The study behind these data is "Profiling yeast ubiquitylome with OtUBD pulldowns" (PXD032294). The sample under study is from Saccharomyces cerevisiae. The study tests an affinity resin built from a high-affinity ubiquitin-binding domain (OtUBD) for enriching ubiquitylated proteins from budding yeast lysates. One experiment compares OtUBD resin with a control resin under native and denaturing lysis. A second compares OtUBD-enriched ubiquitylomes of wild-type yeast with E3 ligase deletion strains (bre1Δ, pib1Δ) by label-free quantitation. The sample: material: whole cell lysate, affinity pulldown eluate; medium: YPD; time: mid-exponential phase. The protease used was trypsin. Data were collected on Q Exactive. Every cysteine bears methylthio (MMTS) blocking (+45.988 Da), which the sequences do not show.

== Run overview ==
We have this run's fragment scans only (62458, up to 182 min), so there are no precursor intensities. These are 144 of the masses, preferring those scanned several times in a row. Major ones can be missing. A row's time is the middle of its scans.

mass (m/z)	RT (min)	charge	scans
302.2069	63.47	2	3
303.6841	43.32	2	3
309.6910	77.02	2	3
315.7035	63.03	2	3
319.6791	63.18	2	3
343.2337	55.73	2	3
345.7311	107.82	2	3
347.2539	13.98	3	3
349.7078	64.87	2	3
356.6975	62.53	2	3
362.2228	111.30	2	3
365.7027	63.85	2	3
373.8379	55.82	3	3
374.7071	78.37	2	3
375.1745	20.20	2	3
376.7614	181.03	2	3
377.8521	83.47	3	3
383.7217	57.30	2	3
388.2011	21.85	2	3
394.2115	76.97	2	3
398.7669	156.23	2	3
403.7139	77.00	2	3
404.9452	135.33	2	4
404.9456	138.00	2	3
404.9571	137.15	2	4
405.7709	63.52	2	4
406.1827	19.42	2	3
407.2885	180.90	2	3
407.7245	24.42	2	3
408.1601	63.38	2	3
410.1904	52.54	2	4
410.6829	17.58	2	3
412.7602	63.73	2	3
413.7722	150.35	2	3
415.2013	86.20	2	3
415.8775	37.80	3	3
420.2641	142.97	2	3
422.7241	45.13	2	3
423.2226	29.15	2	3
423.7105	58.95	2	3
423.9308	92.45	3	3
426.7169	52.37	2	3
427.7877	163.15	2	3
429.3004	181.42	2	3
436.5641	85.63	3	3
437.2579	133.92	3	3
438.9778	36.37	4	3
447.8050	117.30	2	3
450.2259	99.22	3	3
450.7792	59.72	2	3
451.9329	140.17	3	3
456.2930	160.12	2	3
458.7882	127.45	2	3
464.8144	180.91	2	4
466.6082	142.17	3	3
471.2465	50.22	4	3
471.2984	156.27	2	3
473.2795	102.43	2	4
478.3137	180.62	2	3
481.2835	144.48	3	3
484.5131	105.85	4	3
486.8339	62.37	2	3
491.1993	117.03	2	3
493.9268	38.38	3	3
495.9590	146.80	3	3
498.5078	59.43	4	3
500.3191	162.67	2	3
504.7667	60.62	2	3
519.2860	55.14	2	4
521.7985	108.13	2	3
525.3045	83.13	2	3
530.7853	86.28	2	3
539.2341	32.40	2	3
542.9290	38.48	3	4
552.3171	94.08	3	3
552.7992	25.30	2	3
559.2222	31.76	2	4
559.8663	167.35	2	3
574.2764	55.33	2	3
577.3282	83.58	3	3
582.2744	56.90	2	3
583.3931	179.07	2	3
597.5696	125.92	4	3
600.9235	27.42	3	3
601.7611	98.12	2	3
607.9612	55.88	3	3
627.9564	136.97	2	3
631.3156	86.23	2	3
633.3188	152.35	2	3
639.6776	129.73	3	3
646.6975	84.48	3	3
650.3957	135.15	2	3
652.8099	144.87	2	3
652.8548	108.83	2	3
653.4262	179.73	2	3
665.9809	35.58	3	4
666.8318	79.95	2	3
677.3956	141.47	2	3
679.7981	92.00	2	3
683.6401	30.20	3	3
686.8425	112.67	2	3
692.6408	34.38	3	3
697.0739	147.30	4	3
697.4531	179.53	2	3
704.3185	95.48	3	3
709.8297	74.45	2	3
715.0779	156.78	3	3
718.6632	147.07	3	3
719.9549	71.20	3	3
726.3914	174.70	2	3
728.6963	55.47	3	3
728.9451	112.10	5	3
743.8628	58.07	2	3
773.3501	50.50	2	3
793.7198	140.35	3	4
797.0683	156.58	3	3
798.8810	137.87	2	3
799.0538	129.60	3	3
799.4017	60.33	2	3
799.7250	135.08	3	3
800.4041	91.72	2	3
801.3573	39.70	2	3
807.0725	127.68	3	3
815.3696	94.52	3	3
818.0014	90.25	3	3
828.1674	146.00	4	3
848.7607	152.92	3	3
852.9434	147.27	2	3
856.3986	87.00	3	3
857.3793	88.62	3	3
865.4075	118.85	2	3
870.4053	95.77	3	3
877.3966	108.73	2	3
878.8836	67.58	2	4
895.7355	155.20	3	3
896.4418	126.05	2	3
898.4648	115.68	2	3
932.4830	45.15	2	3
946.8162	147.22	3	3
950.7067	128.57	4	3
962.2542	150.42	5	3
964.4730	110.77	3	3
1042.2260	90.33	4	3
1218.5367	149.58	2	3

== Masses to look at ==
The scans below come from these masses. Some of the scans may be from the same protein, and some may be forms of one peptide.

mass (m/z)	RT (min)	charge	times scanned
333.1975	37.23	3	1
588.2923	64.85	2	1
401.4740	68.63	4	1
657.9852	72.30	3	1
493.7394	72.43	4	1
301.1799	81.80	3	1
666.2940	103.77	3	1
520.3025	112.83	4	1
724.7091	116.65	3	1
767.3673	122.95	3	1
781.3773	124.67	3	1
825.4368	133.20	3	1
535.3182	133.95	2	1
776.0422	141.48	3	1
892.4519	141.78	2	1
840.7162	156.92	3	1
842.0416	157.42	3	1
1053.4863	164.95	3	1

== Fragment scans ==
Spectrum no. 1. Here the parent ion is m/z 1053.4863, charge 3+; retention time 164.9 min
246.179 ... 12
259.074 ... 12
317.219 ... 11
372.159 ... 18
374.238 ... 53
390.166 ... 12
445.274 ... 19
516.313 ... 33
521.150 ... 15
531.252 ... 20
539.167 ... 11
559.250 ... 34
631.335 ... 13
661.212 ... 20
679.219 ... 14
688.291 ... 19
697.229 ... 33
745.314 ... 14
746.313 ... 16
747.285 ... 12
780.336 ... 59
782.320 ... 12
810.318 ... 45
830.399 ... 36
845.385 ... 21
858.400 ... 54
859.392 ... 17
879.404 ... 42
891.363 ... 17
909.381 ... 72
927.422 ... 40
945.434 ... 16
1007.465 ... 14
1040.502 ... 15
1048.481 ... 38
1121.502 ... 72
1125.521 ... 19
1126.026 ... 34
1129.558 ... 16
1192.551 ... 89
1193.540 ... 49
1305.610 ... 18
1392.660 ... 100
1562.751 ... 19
Putative peptide: EM(ox)LCSALVPSGPGYEGISIANQVCDAAGAVK
How sure: almost certain, 99%
Alternatives: none
Fragment annotation:
m/z 246.179: y_2
m/z 317.219: y_3
m/z 374.238: y_4
m/z 445.274: y_5
m/z 516.313: y_6
m/z 631.335: y_7
m/z 780.336: y_8
m/z 879.404: y_9
m/z 1007.465: y_10
m/z 1121.502: y_11
m/z 1192.551: y_12
m/z 1305.610: y_13
m/z 1392.660: y_14
m/z 1562.751: y_16
m/z 1125.521: y_23^2
m/z 390.166: b_3
m/z 539.167: b_4
m/z 697.229: b_6
m/z 810.318: b_7
m/z 909.381: b_8
m/z 259.074: b_2-H2O
m/z 372.159: b_3-H2O
m/z 521.150: b_4-H2O
m/z 679.219: b_6-H2O
m/z 746.313: b_7-CH4SO
m/z 845.385: b_8-CH4SO
m/z 891.363: b_8-H2O
m/z 782.320: a_7
m/z 559.250: int(PSGPGY)
m/z 1126.026: y_23^2 isotope

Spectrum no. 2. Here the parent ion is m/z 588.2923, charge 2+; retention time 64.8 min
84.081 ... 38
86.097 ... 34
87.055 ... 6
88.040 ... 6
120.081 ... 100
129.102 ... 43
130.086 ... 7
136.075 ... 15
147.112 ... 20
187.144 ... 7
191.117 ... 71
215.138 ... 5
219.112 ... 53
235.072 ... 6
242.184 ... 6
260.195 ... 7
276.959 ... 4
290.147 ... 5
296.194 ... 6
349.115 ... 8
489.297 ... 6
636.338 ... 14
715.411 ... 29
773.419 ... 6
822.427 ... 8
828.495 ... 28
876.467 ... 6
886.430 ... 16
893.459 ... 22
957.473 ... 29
Putative peptide: FAASYM(ox)TQIK
How sure: almost certain, 99%
Alternatives: none
Fragment annotation:
m/z 147.112: y_1
m/z 260.195: y_2
m/z 489.297: y_4
m/z 636.338: y_5
m/z 886.430: y_7
m/z 957.473: y_8
m/z 219.112: b_2
m/z 290.147: b_3
m/z 129.102: y_1-H2O
m/z 130.086: y_1-NH3
m/z 242.184: y_2-H2O
m/z 822.427: y_7-CH4SO
m/z 191.117: a_2
m/z 84.081: immonium K-NH3
m/z 86.097: immonium L/I
m/z 120.081: immonium F
m/z 136.075: immonium Y

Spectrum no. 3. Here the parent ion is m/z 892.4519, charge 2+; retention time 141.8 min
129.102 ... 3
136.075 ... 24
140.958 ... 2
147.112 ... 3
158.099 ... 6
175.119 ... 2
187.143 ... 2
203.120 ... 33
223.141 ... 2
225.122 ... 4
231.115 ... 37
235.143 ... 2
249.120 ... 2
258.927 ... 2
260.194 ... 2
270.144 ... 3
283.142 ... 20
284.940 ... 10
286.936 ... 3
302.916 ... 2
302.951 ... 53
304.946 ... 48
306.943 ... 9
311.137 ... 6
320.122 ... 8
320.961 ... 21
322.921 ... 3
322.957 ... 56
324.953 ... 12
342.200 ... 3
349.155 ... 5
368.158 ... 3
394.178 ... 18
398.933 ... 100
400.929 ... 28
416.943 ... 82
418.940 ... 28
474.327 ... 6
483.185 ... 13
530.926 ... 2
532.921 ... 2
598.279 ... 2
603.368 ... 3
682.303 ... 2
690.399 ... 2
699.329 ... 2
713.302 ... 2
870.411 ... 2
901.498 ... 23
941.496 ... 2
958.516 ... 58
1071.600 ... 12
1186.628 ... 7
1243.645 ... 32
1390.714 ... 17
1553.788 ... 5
Putative peptide: MVYFGDIGPNSETLLK
How sure: almost certain, 99%
Alternatives: none
Fragment annotation:
m/z 147.112: y_1
m/z 260.194: y_2
m/z 474.327: y_4
m/z 603.368: y_5
m/z 690.399: y_6
m/z 901.498: y_8
m/z 958.516: y_9
m/z 1071.600: y_10
m/z 1186.628: y_11
m/z 1243.645: y_12
m/z 1390.714: y_13
m/z 1553.788: y_14
m/z 231.115: b_2
m/z 394.178: b_3
m/z 129.102: y_1-H2O
m/z 941.496: y_9-NH3
m/z 203.120: a_2
m/z 320.122: int(FGD)
m/z 368.158: int(YFG)
m/z 483.185: int(YFGD)
m/z 136.075: immonium Y

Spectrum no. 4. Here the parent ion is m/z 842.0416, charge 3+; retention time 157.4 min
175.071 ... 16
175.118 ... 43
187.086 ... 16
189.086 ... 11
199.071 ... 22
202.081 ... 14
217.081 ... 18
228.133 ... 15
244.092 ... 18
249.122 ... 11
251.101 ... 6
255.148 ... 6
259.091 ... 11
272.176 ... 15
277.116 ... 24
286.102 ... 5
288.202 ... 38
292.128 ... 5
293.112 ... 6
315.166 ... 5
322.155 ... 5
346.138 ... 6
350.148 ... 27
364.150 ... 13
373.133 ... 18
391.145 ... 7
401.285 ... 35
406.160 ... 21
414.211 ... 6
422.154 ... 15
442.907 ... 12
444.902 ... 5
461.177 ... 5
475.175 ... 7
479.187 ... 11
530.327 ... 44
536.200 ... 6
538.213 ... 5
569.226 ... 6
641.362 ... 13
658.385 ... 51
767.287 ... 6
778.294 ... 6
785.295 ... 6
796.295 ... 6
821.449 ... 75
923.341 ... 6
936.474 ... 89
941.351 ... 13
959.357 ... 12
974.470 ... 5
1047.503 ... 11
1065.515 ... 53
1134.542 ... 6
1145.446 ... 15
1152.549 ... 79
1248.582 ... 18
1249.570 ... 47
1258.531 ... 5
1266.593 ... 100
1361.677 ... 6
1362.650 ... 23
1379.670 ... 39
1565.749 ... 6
Putative peptide: SSSEFEEYWLNSEDYQELLR
How sure: almost certain, 99%
Alternatives: none
Fragment annotation:
m/z 175.118: y_1
m/z 288.202: y_2
m/z 401.285: y_3
m/z 530.327: y_4
m/z 658.385: y_5
m/z 821.449: y_6
m/z 936.474: y_7
m/z 1065.515: y_8
m/z 1152.549: y_9
m/z 1266.593: y_10
m/z 1379.670: y_11
m/z 1565.749: y_12
m/z 175.071: b_2
m/z 391.145: b_4
m/z 538.213: b_5
m/z 796.295: b_7
m/z 959.357: b_8
m/z 1145.446: b_9
m/z 1258.531: b_10
m/z 641.362: y_5-NH3
m/z 1047.503: y_8-H2O
m/z 1134.542: y_9-H2O
m/z 1248.582: y_10-H2O
m/z 1249.570: y_10-NH3
m/z 1362.650: y_11-NH3
m/z 244.092: b_3-H2O
m/z 373.133: b_4-H2O
m/z 941.351: b_8-H2O
m/z 189.086: int(SE-CO)
m/z 199.071: int(SE-H2O)
m/z 202.081: int(NS)
m/z 217.081: int(SE)
m/z 228.133: int(LN)
m/z 249.122: int(EF-CO)
m/z 259.091: int(EE)
m/z 277.116: int(EF)
m/z 292.128: int(YQ)
m/z 293.112: int(EY)
m/z 315.166: int(LNS)
m/z 322.155: int(YW-CO)
m/z 346.138: int(SEF-H2O)
m/z 350.148: int(YW)
m/z 364.150: int(SEF)
m/z 406.160: int(EFE)
m/z 414.211: int(WLN)
m/z 422.154: int(EEY)
m/z 461.177: int(EYW-H2O)
m/z 479.187: int(EYW)
m/z 536.200: int(EDYQ)
m/z 569.226: int(FEEY)

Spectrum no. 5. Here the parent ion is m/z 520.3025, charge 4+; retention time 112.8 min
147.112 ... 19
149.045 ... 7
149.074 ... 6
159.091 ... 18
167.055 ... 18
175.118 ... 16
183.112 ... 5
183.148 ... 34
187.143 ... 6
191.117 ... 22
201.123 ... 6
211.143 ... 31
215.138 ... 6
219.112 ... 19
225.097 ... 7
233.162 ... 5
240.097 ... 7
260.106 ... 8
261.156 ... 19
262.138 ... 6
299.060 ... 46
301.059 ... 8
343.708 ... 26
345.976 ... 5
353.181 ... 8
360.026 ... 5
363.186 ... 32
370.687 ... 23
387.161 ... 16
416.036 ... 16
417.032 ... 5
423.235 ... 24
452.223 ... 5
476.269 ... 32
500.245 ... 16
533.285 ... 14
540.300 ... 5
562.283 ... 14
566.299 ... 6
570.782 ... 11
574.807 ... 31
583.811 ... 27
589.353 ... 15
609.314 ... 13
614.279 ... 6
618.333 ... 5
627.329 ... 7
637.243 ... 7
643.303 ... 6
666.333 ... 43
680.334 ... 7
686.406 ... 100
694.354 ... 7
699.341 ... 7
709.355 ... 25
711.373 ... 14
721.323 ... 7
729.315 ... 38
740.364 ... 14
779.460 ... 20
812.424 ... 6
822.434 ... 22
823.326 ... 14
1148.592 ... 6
Putative peptide: KVTVIGGHSGETIIPIITDK
How sure: highly likely, 90%
Alternatives: none
Fragment annotation:
m/z 147.112: y_1
m/z 262.138: y_2
m/z 363.186: y_3
m/z 476.269: y_4
m/z 589.353: y_5
m/z 686.406: y_6
m/z 343.708: y_6^2
m/z 533.285: b_11^2
m/z 583.811: b_12^2
m/z 211.143: b_2-NH3
m/z 1148.592: b_12-H2O
m/z 574.807: b_12-H2O^2
m/z 540.300: int(PIITD)

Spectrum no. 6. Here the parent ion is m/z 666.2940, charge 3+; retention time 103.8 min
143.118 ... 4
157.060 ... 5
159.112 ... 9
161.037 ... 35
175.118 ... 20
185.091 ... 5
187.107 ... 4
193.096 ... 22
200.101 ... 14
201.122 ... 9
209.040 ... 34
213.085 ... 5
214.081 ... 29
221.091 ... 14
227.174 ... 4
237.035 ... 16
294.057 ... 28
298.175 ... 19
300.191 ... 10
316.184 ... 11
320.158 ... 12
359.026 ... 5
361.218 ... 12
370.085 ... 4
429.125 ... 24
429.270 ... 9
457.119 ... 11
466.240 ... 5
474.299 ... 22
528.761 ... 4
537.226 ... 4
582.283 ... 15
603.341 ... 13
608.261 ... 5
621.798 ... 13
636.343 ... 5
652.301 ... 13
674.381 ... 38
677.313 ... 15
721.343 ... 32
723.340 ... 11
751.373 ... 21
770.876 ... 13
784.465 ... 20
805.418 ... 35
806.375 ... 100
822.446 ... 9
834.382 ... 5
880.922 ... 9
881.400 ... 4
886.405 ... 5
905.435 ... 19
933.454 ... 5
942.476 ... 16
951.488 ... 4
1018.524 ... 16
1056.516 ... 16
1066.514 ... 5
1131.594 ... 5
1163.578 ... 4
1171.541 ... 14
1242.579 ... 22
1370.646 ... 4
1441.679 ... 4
Putative peptide: SCGYVAQADNHMAELSVR
How sure: almost certain, 99%
Alternatives: none
Fragment annotation:
m/z 175.118: y_1
m/z 361.218: y_3
m/z 474.299: y_4
m/z 603.341: y_5
m/z 674.381: y_6
m/z 805.418: y_7
m/z 942.476: y_8
m/z 1056.516: y_9
m/z 528.761: y_9^2
m/z 1171.541: y_10
m/z 1242.579: y_11
m/z 621.798: y_11^2
m/z 1370.646: y_12
m/z 1441.679: y_13
m/z 721.343: y_13^2
m/z 770.876: y_14^2
m/z 880.922: y_16^2
m/z 237.035: b_2
m/z 294.057: b_3
m/z 457.119: b_4
m/z 677.313: y_12-NH3^2
m/z 209.040: a_2
m/z 429.125: a_4
m/z 159.112: int(SV-CO)
m/z 187.107: int(SV)
m/z 193.096: int(GY-CO)
m/z 200.101: int(AQ)
m/z 201.122: int(LS)
m/z 221.091: int(GY)
m/z 300.191: int(LSV)
m/z 320.158: int(GYV)
m/z 370.085: int(CGY)

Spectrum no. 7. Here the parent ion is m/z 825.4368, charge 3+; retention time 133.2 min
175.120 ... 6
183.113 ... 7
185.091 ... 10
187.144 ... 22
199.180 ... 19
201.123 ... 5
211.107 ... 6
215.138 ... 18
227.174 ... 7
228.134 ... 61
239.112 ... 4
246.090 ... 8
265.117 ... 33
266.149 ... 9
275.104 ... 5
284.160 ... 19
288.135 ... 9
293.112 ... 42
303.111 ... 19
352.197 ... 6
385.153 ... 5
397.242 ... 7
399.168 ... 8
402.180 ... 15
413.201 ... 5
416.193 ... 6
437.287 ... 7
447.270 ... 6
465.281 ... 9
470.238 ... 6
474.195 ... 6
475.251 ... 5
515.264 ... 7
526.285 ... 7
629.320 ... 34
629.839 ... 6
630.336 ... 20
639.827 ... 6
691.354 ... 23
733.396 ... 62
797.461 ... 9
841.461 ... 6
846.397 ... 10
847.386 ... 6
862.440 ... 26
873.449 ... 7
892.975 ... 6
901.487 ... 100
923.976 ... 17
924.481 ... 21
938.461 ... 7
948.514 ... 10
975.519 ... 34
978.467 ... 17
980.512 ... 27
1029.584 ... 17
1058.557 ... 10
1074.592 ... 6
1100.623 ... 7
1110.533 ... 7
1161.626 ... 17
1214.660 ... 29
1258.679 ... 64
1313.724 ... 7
Putative peptide: INMGVITGDM(ox)LVNAKPLPASFNR
How sure: almost certain, 99%
Alternatives: none
Fragment annotation:
m/z 175.120: y_1
m/z 691.354: y_6
m/z 901.487: y_8
m/z 1029.584: y_9
m/z 1100.623: y_10
m/z 1214.660: y_11
m/z 1313.724: y_12
m/z 873.449: y_16^2
m/z 923.976: y_17^2
m/z 980.512: y_18^2
m/z 1058.557: y_20^2
m/z 228.134: b_2
m/z 416.193: b_4
m/z 515.264: b_5
m/z 948.514: y_18-CH4SO^2
m/z 211.107: b_2-NH3
m/z 399.168: b_4-NH3
m/z 288.135: int(MGV)
m/z 303.111: int(NMG)
m/z 402.180: int(NMGV)
m/z 924.481: y_17^2 isotope

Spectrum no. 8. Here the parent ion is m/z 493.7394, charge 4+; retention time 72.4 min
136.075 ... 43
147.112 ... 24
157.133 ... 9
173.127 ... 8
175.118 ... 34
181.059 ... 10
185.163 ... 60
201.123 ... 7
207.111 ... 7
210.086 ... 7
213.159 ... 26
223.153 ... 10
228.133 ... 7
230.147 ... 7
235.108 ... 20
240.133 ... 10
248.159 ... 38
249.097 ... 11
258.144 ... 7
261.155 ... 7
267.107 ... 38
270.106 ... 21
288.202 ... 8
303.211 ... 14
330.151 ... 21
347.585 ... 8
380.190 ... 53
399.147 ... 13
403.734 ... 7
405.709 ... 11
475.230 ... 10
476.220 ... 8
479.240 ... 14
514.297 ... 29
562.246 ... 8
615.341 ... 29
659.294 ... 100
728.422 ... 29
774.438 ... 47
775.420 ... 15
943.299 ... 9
Putative peptide: HEKDTNIFQTVPGDENK
How sure: highly likely, 90%
Alternatives: none
Fragment annotation:
m/z 147.112: y_1
m/z 261.155: y_2
m/z 562.246: y_5
m/z 659.294: y_6
m/z 330.151: y_6^2
m/z 267.107: b_2
m/z 249.097: b_2-H2O
m/z 270.106: int(PGD)
m/z 399.147: int(PGDE)

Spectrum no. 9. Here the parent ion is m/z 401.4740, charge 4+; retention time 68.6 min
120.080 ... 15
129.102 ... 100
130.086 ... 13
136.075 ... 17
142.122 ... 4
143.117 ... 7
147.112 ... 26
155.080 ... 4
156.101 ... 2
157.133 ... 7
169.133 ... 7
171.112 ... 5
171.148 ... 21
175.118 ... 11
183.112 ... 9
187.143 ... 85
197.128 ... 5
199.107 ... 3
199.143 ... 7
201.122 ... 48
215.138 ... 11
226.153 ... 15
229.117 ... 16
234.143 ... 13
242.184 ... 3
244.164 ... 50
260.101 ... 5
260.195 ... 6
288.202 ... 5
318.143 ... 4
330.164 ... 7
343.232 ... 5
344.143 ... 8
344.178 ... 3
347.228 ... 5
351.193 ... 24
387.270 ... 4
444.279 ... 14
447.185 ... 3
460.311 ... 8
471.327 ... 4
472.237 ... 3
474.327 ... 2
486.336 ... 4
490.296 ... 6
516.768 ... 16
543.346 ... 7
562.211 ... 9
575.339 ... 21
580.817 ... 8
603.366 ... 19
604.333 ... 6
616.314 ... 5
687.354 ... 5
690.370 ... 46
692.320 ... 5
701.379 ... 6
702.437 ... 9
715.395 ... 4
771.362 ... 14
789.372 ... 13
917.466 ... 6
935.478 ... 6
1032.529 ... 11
Putative peptide: TLDIKPGYEDKVPK
How sure: almost certain, 99%
Alternatives: none
Fragment annotation:
m/z 147.112: y_1
m/z 244.164: y_2
m/z 343.232: y_3
m/z 471.327: y_4
m/z 715.395: y_6
m/z 935.478: y_8
m/z 1032.529: y_9
m/z 516.768: y_9^2
m/z 580.817: y_10^2
m/z 215.138: b_2
m/z 330.164: b_3
m/z 129.102: y_1-H2O
m/z 130.086: y_1-NH3
m/z 226.153: y_2-H2O
m/z 917.466: y_8-H2O
m/z 197.128: b_2-H2O
m/z 187.143: a_2
m/z 318.143: int(PGY)
m/z 447.185: int(PGYE)
m/z 472.237: int(EDKV)
m/z 562.211: int(PGYED)
m/z 136.075: immonium Y

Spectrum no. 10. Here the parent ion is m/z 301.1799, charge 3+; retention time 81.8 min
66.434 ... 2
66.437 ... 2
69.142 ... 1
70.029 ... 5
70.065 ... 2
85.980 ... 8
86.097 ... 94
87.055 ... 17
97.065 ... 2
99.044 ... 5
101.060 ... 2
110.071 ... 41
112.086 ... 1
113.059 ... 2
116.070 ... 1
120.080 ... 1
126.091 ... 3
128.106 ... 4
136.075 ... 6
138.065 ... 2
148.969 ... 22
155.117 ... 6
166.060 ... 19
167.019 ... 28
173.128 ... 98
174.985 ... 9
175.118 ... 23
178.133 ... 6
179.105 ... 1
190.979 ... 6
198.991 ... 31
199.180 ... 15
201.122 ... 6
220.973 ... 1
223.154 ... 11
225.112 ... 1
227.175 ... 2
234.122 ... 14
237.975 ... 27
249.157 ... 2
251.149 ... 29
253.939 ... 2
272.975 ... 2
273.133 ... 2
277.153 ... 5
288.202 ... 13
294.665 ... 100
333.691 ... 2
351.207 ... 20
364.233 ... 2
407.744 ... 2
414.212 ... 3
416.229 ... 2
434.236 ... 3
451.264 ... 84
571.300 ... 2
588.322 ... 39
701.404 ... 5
Putative peptide: SLLHYLR
How sure: almost certain, 99%
Alternatives: none
Fragment annotation:
m/z 175.118: y_1
m/z 288.202: y_2
m/z 588.322: y_4
m/z 294.665: y_4^2
m/z 701.404: y_5
m/z 351.207: y_5^2
m/z 407.744: y_6^2
m/z 201.122: b_2
m/z 451.264: b_4
m/z 434.236: y_3-NH3
m/z 571.300: y_4-NH3
m/z 173.128: a_2
m/z 199.180: int(LL-CO)
m/z 223.154: int(LH-CO)
m/z 227.175: int(LL)
m/z 249.157: int(YL-CO)
m/z 251.149: int(LH)
m/z 277.153: int(YL)
m/z 364.233: int(LLH)
m/z 414.212: int(LHY)
m/z 86.097: immonium L/I
m/z 110.071: immonium H
m/z 112.086: immonium R-NH3
m/z 136.075: immonium Y

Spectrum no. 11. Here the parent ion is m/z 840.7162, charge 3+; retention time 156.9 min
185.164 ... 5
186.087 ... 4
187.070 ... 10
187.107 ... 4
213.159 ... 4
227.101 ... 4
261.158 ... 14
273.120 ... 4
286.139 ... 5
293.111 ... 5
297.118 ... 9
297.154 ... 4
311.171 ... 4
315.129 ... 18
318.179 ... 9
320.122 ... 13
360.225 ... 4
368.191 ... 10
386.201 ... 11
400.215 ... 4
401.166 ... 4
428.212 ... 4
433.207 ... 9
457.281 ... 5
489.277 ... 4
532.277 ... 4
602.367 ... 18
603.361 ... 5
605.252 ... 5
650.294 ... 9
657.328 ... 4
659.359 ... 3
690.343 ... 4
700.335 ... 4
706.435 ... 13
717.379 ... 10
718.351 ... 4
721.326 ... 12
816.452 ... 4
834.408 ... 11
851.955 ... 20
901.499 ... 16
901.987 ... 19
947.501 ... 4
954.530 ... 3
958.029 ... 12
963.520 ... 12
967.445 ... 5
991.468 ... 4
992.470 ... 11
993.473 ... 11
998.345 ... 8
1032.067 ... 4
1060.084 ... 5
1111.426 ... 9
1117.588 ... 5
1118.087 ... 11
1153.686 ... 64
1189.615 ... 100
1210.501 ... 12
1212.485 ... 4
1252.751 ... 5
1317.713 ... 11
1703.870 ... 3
Putative peptide: EGHGCGTYFLVYEALIANQM(ox)NK
How sure: highly likely, 90%
Alternatives: none
Fragment annotation:
m/z 261.158: y_2
m/z 650.294: y_5
m/z 721.326: y_6
m/z 834.408: y_7
m/z 947.501: y_8
m/z 187.070: b_2
m/z 998.345: b_9
m/z 1111.426: b_10
m/z 1210.501: b_11
m/z 657.328: y_6-CH4SO
m/z 954.530: y_9-CH4SO

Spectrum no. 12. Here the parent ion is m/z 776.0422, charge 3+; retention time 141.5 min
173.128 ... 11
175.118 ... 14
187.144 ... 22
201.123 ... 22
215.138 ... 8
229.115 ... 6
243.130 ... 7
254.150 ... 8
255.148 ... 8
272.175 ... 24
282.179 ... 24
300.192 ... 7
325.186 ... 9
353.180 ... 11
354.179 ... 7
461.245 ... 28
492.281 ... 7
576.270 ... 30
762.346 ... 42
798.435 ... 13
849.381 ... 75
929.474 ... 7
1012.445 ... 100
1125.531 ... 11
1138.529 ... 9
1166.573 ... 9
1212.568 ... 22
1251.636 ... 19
Putative peptide: VSLVEAQAMNASIYSWDNATR
How sure: almost certain, 99%
Alternatives: none
Fragment annotation:
m/z 175.118: y_1
m/z 461.245: y_4
m/z 576.270: y_5
m/z 762.346: y_6
m/z 849.381: y_7
m/z 1012.445: y_8
m/z 1125.531: y_9
m/z 1212.568: y_10
m/z 300.192: b_3
m/z 798.435: b_8
m/z 929.474: b_9
m/z 282.179: b_3-H2O
m/z 173.128: int(SL-CO)
m/z 201.123: int(SL)
m/z 229.115: int(VE)

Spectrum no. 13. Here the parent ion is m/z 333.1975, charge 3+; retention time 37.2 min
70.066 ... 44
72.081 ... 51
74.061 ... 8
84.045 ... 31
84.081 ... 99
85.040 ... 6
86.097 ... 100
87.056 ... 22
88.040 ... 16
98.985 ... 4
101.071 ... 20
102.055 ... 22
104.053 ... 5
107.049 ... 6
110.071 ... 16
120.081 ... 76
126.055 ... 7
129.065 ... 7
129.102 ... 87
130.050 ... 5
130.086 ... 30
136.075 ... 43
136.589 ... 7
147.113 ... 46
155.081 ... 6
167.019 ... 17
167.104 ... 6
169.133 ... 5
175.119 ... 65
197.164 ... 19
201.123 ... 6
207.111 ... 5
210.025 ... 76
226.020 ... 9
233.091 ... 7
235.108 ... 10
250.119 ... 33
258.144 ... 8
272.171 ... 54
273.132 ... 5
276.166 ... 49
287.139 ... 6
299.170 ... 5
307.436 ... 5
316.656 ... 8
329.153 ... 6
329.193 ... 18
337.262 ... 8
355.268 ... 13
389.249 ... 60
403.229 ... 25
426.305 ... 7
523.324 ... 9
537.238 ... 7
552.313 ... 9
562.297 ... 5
Putative peptide: KLLANEGPR
How sure: highly likely, 95%
Alternatives: none
Fragment annotation:
m/z 175.119: y_1
m/z 272.171: y_2
m/z 136.589: y_2^2
m/z 329.193: y_3
m/z 355.268: b_3
m/z 426.305: b_4
m/z 337.262: b_3-H2O
m/z 169.133: b_3-H2O^2
m/z 523.324: b_5-NH3
m/z 403.229: b_8-H2O^2
m/z 299.170: int(LAN)
m/z 70.066: immonium P
m/z 84.045: immonium E-H2O
m/z 84.081: immonium K-NH3
m/z 86.097: immonium L/I
m/z 87.056: immonium N
m/z 102.055: immonium E

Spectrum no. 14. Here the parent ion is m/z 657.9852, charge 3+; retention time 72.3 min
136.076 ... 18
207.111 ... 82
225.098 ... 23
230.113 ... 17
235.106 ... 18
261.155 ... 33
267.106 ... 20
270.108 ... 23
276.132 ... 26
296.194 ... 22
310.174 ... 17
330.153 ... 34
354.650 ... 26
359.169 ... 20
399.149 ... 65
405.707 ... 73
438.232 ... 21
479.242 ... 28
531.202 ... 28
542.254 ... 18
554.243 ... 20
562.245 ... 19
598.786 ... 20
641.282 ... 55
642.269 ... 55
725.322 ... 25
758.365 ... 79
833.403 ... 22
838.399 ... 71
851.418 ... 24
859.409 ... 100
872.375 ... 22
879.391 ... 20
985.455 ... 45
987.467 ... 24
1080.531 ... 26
Same neutral mass as scan 8, at another charge and at about the same time. Shared peaks include that scan's b_2, y_2, y_5 and y_6^2.
Putative peptide: HEKDTNIFQTVPGDENK
How sure: almost certain, 99%
Alternatives: none
Fragment annotation:
m/z 261.155: y_2
m/z 562.245: y_5
m/z 330.153: y_6^2
m/z 758.365: y_7
m/z 859.409: y_8
m/z 987.467: y_9
m/z 267.106: b_2
m/z 725.322: b_6
m/z 838.399: b_7
m/z 985.455: b_8
m/z 641.282: y_6-H2O
m/z 642.269: y_6-NH3
m/z 354.650: b_6-NH3^2
m/z 598.786: b_10-H2O^2
m/z 230.113: int(QT)
m/z 270.108: int(PGD)
m/z 276.132: int(FQ)
m/z 399.149: int(PGDE)

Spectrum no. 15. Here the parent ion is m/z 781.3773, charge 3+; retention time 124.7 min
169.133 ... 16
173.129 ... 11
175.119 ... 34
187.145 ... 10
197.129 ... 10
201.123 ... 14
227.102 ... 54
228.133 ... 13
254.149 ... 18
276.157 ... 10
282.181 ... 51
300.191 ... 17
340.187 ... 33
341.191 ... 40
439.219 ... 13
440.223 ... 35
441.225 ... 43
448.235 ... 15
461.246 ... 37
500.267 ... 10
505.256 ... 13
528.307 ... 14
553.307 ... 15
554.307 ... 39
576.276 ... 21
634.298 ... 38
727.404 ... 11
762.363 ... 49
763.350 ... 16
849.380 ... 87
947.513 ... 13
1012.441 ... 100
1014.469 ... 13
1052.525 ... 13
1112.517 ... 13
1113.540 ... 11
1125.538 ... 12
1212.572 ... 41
Compared with scan 12, the neutral mass is about 16.01 Da heavier. Shared peaks include scan 12's y_1, y_4, y_5, y_6, y_7, y_8, y_9 and y_10.
Putative peptide: VSLVEAQAM(ox)NASIYSWDNATR
How sure: almost certain, 99%
Alternatives: none
Fragment annotation:
m/z 175.119: y_1
m/z 461.246: y_4
m/z 576.276: y_5
m/z 762.363: y_6
m/z 849.380: y_7
m/z 1012.441: y_8
m/z 1125.538: y_9
m/z 1212.572: y_10
m/z 300.191: b_3
m/z 528.307: b_5
m/z 727.404: b_7
m/z 282.181: b_3-H2O
m/z 1113.540: b_11-NH3
m/z 173.129: int(SL-CO)
m/z 201.123: int(SL)

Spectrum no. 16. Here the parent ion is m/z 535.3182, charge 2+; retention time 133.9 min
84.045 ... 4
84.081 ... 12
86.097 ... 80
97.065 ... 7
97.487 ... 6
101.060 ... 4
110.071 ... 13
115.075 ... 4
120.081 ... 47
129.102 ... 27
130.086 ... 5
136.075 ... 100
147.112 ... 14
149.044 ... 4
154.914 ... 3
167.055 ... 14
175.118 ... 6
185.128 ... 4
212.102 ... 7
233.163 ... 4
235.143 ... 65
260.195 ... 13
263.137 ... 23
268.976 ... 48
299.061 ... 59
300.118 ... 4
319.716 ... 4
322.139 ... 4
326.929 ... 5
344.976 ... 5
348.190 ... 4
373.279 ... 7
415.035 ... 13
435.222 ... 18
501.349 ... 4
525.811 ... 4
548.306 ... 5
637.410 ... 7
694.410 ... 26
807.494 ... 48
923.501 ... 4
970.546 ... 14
Putative peptide: VYLSSFLIK
How sure: almost certain, 99%
Alternatives: none
Fragment annotation:
m/z 147.112: y_1
m/z 260.195: y_2
m/z 373.279: y_3
m/z 694.410: y_6
m/z 807.494: y_7
m/z 263.137: b_2
m/z 129.102: y_1-H2O
m/z 130.086: y_1-NH3
m/z 235.143: a_2
m/z 322.139: int(SSF)
m/z 348.190: int(SFL)
m/z 435.222: int(LSSF)
m/z 84.081: immonium K-NH3
m/z 86.097: immonium L/I
m/z 120.081: immonium F
m/z 136.075: immonium Y

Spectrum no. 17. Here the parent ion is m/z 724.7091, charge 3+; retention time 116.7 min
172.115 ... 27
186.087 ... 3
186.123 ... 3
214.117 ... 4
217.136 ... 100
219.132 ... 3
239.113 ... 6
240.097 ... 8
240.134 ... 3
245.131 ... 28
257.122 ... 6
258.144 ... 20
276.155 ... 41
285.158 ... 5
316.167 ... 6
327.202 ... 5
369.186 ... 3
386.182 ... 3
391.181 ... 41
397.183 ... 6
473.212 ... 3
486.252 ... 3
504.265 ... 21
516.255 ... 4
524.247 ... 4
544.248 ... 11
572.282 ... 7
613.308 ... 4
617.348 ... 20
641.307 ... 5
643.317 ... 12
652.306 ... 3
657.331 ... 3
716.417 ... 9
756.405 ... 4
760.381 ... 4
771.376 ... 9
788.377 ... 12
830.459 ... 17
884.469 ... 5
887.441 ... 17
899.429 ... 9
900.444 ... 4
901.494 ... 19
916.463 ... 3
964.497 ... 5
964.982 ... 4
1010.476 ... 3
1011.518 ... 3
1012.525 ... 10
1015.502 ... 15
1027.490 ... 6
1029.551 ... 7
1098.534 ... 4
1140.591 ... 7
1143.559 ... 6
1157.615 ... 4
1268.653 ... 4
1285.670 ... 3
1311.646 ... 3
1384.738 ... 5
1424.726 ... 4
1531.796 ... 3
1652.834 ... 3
Putative peptide: KGGKM(ox)VYFGDIGPNSETLLK with an M+2 precursor
How sure: about even, 60%
Alternatives: something else (about even, 40%)
Fragment annotation:
m/z 901.494: y_8
m/z 1652.834: y_15
m/z 900.444: y_16^2
m/z 964.497: y_17^2
m/z 186.123: b_2
m/z 617.348: b_6
m/z 899.429: b_17^2
m/z 1012.525: b_19^2
m/z 884.469: y_8-NH3

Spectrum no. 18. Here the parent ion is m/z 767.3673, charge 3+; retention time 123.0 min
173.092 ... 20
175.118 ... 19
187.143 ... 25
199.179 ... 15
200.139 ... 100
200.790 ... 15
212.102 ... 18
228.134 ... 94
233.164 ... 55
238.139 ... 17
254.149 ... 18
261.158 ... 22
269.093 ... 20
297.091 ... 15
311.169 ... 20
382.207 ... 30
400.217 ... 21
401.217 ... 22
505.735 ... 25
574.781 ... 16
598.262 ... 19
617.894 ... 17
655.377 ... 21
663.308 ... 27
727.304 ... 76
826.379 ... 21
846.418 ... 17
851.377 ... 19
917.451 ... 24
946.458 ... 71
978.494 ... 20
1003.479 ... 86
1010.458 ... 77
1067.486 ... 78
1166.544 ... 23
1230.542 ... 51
Putative peptide: NLTAVGVDASAAYGPSVEEM(ox)FR
How sure: highly likely, 90%
Alternatives: none
Fragment annotation:
m/z 175.118: y_1
m/z 598.262: y_4
m/z 727.304: y_5
m/z 826.379: y_6
m/z 1010.458: y_8
m/z 505.735: y_8^2
m/z 1067.486: y_9
m/z 1230.542: y_10
m/z 228.134: b_2
m/z 400.217: b_4
m/z 655.377: b_7
m/z 663.308: y_5-CH4SO
m/z 946.458: y_8-CH4SO
m/z 1003.479: y_9-CH4SO
m/z 1166.544: y_10-CH4SO
m/z 311.169: b_3-H2O
m/z 382.207: b_4-H2O
m/z 200.139: a_2
m/z 173.092: int(TA)

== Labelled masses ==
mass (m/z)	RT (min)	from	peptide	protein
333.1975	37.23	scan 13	KLLANEGPR	YMC1
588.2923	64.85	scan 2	FAASYM(ox)TQIK	PDR12
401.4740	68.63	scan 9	TLDIKPGYEDKVPK	PDR12
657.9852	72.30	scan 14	HEKDTNIFQTVPGDENK	PDR12
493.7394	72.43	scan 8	HEKDTNIFQTVPGDENK	PDR12
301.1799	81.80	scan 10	SLLHYLR	PDR12
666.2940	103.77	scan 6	SCGYVAQADNHMAELSVR	PDR12
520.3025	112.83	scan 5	KVTVIGGHSGETIIPIITDK	MDH3
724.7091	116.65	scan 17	KGGKM(ox)VYFGDIGPNSETLLK with an M+2 precursor (uncertain)	PDR12, if the peptide is right
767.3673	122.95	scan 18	NLTAVGVDASAAYGPSVEEM(ox)FR	PDR12
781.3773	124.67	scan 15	VSLVEAQAM(ox)NASIYSWDNATR	PDR12
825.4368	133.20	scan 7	INMGVITGDM(ox)LVNAKPLPASFNR	PDR12
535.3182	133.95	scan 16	VYLSSFLIK	PDR12
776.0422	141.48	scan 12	VSLVEAQAMNASIYSWDNATR	PDR12
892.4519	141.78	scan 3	MVYFGDIGPNSETLLK	PDR12
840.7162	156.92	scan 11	EGHGCGTYFLVYEALIANQM(ox)NK	YMC1
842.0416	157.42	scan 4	SSSEFEEYWLNSEDYQELLR	PDR12
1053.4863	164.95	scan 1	EM(ox)LCSALVPSGPGYEGISIANQVCDAAGAVK	PDR12

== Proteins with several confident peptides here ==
- Scans 1, 2, 3, 4, 6, 7, 8, 9, 10, 12, 14, 15, 16 and 18: 12 peptides of ATP-dependent permease PDR12 (PDR12, Q02785). These scans cover residues 93-99, 118-139, 304-324, 416-449, 513-521, 709-739, 895-935, 1063-1078, 1153-1162 and 1491-1507 of its 1511 residues. Scan 17 may belong here too.
- Scans 11 and 13: 2 peptides of Mitochondrial glycine transporter YMC1 (YMC1, P32331). These scans cover residues 68-76 and 187-208 of its 307 residues.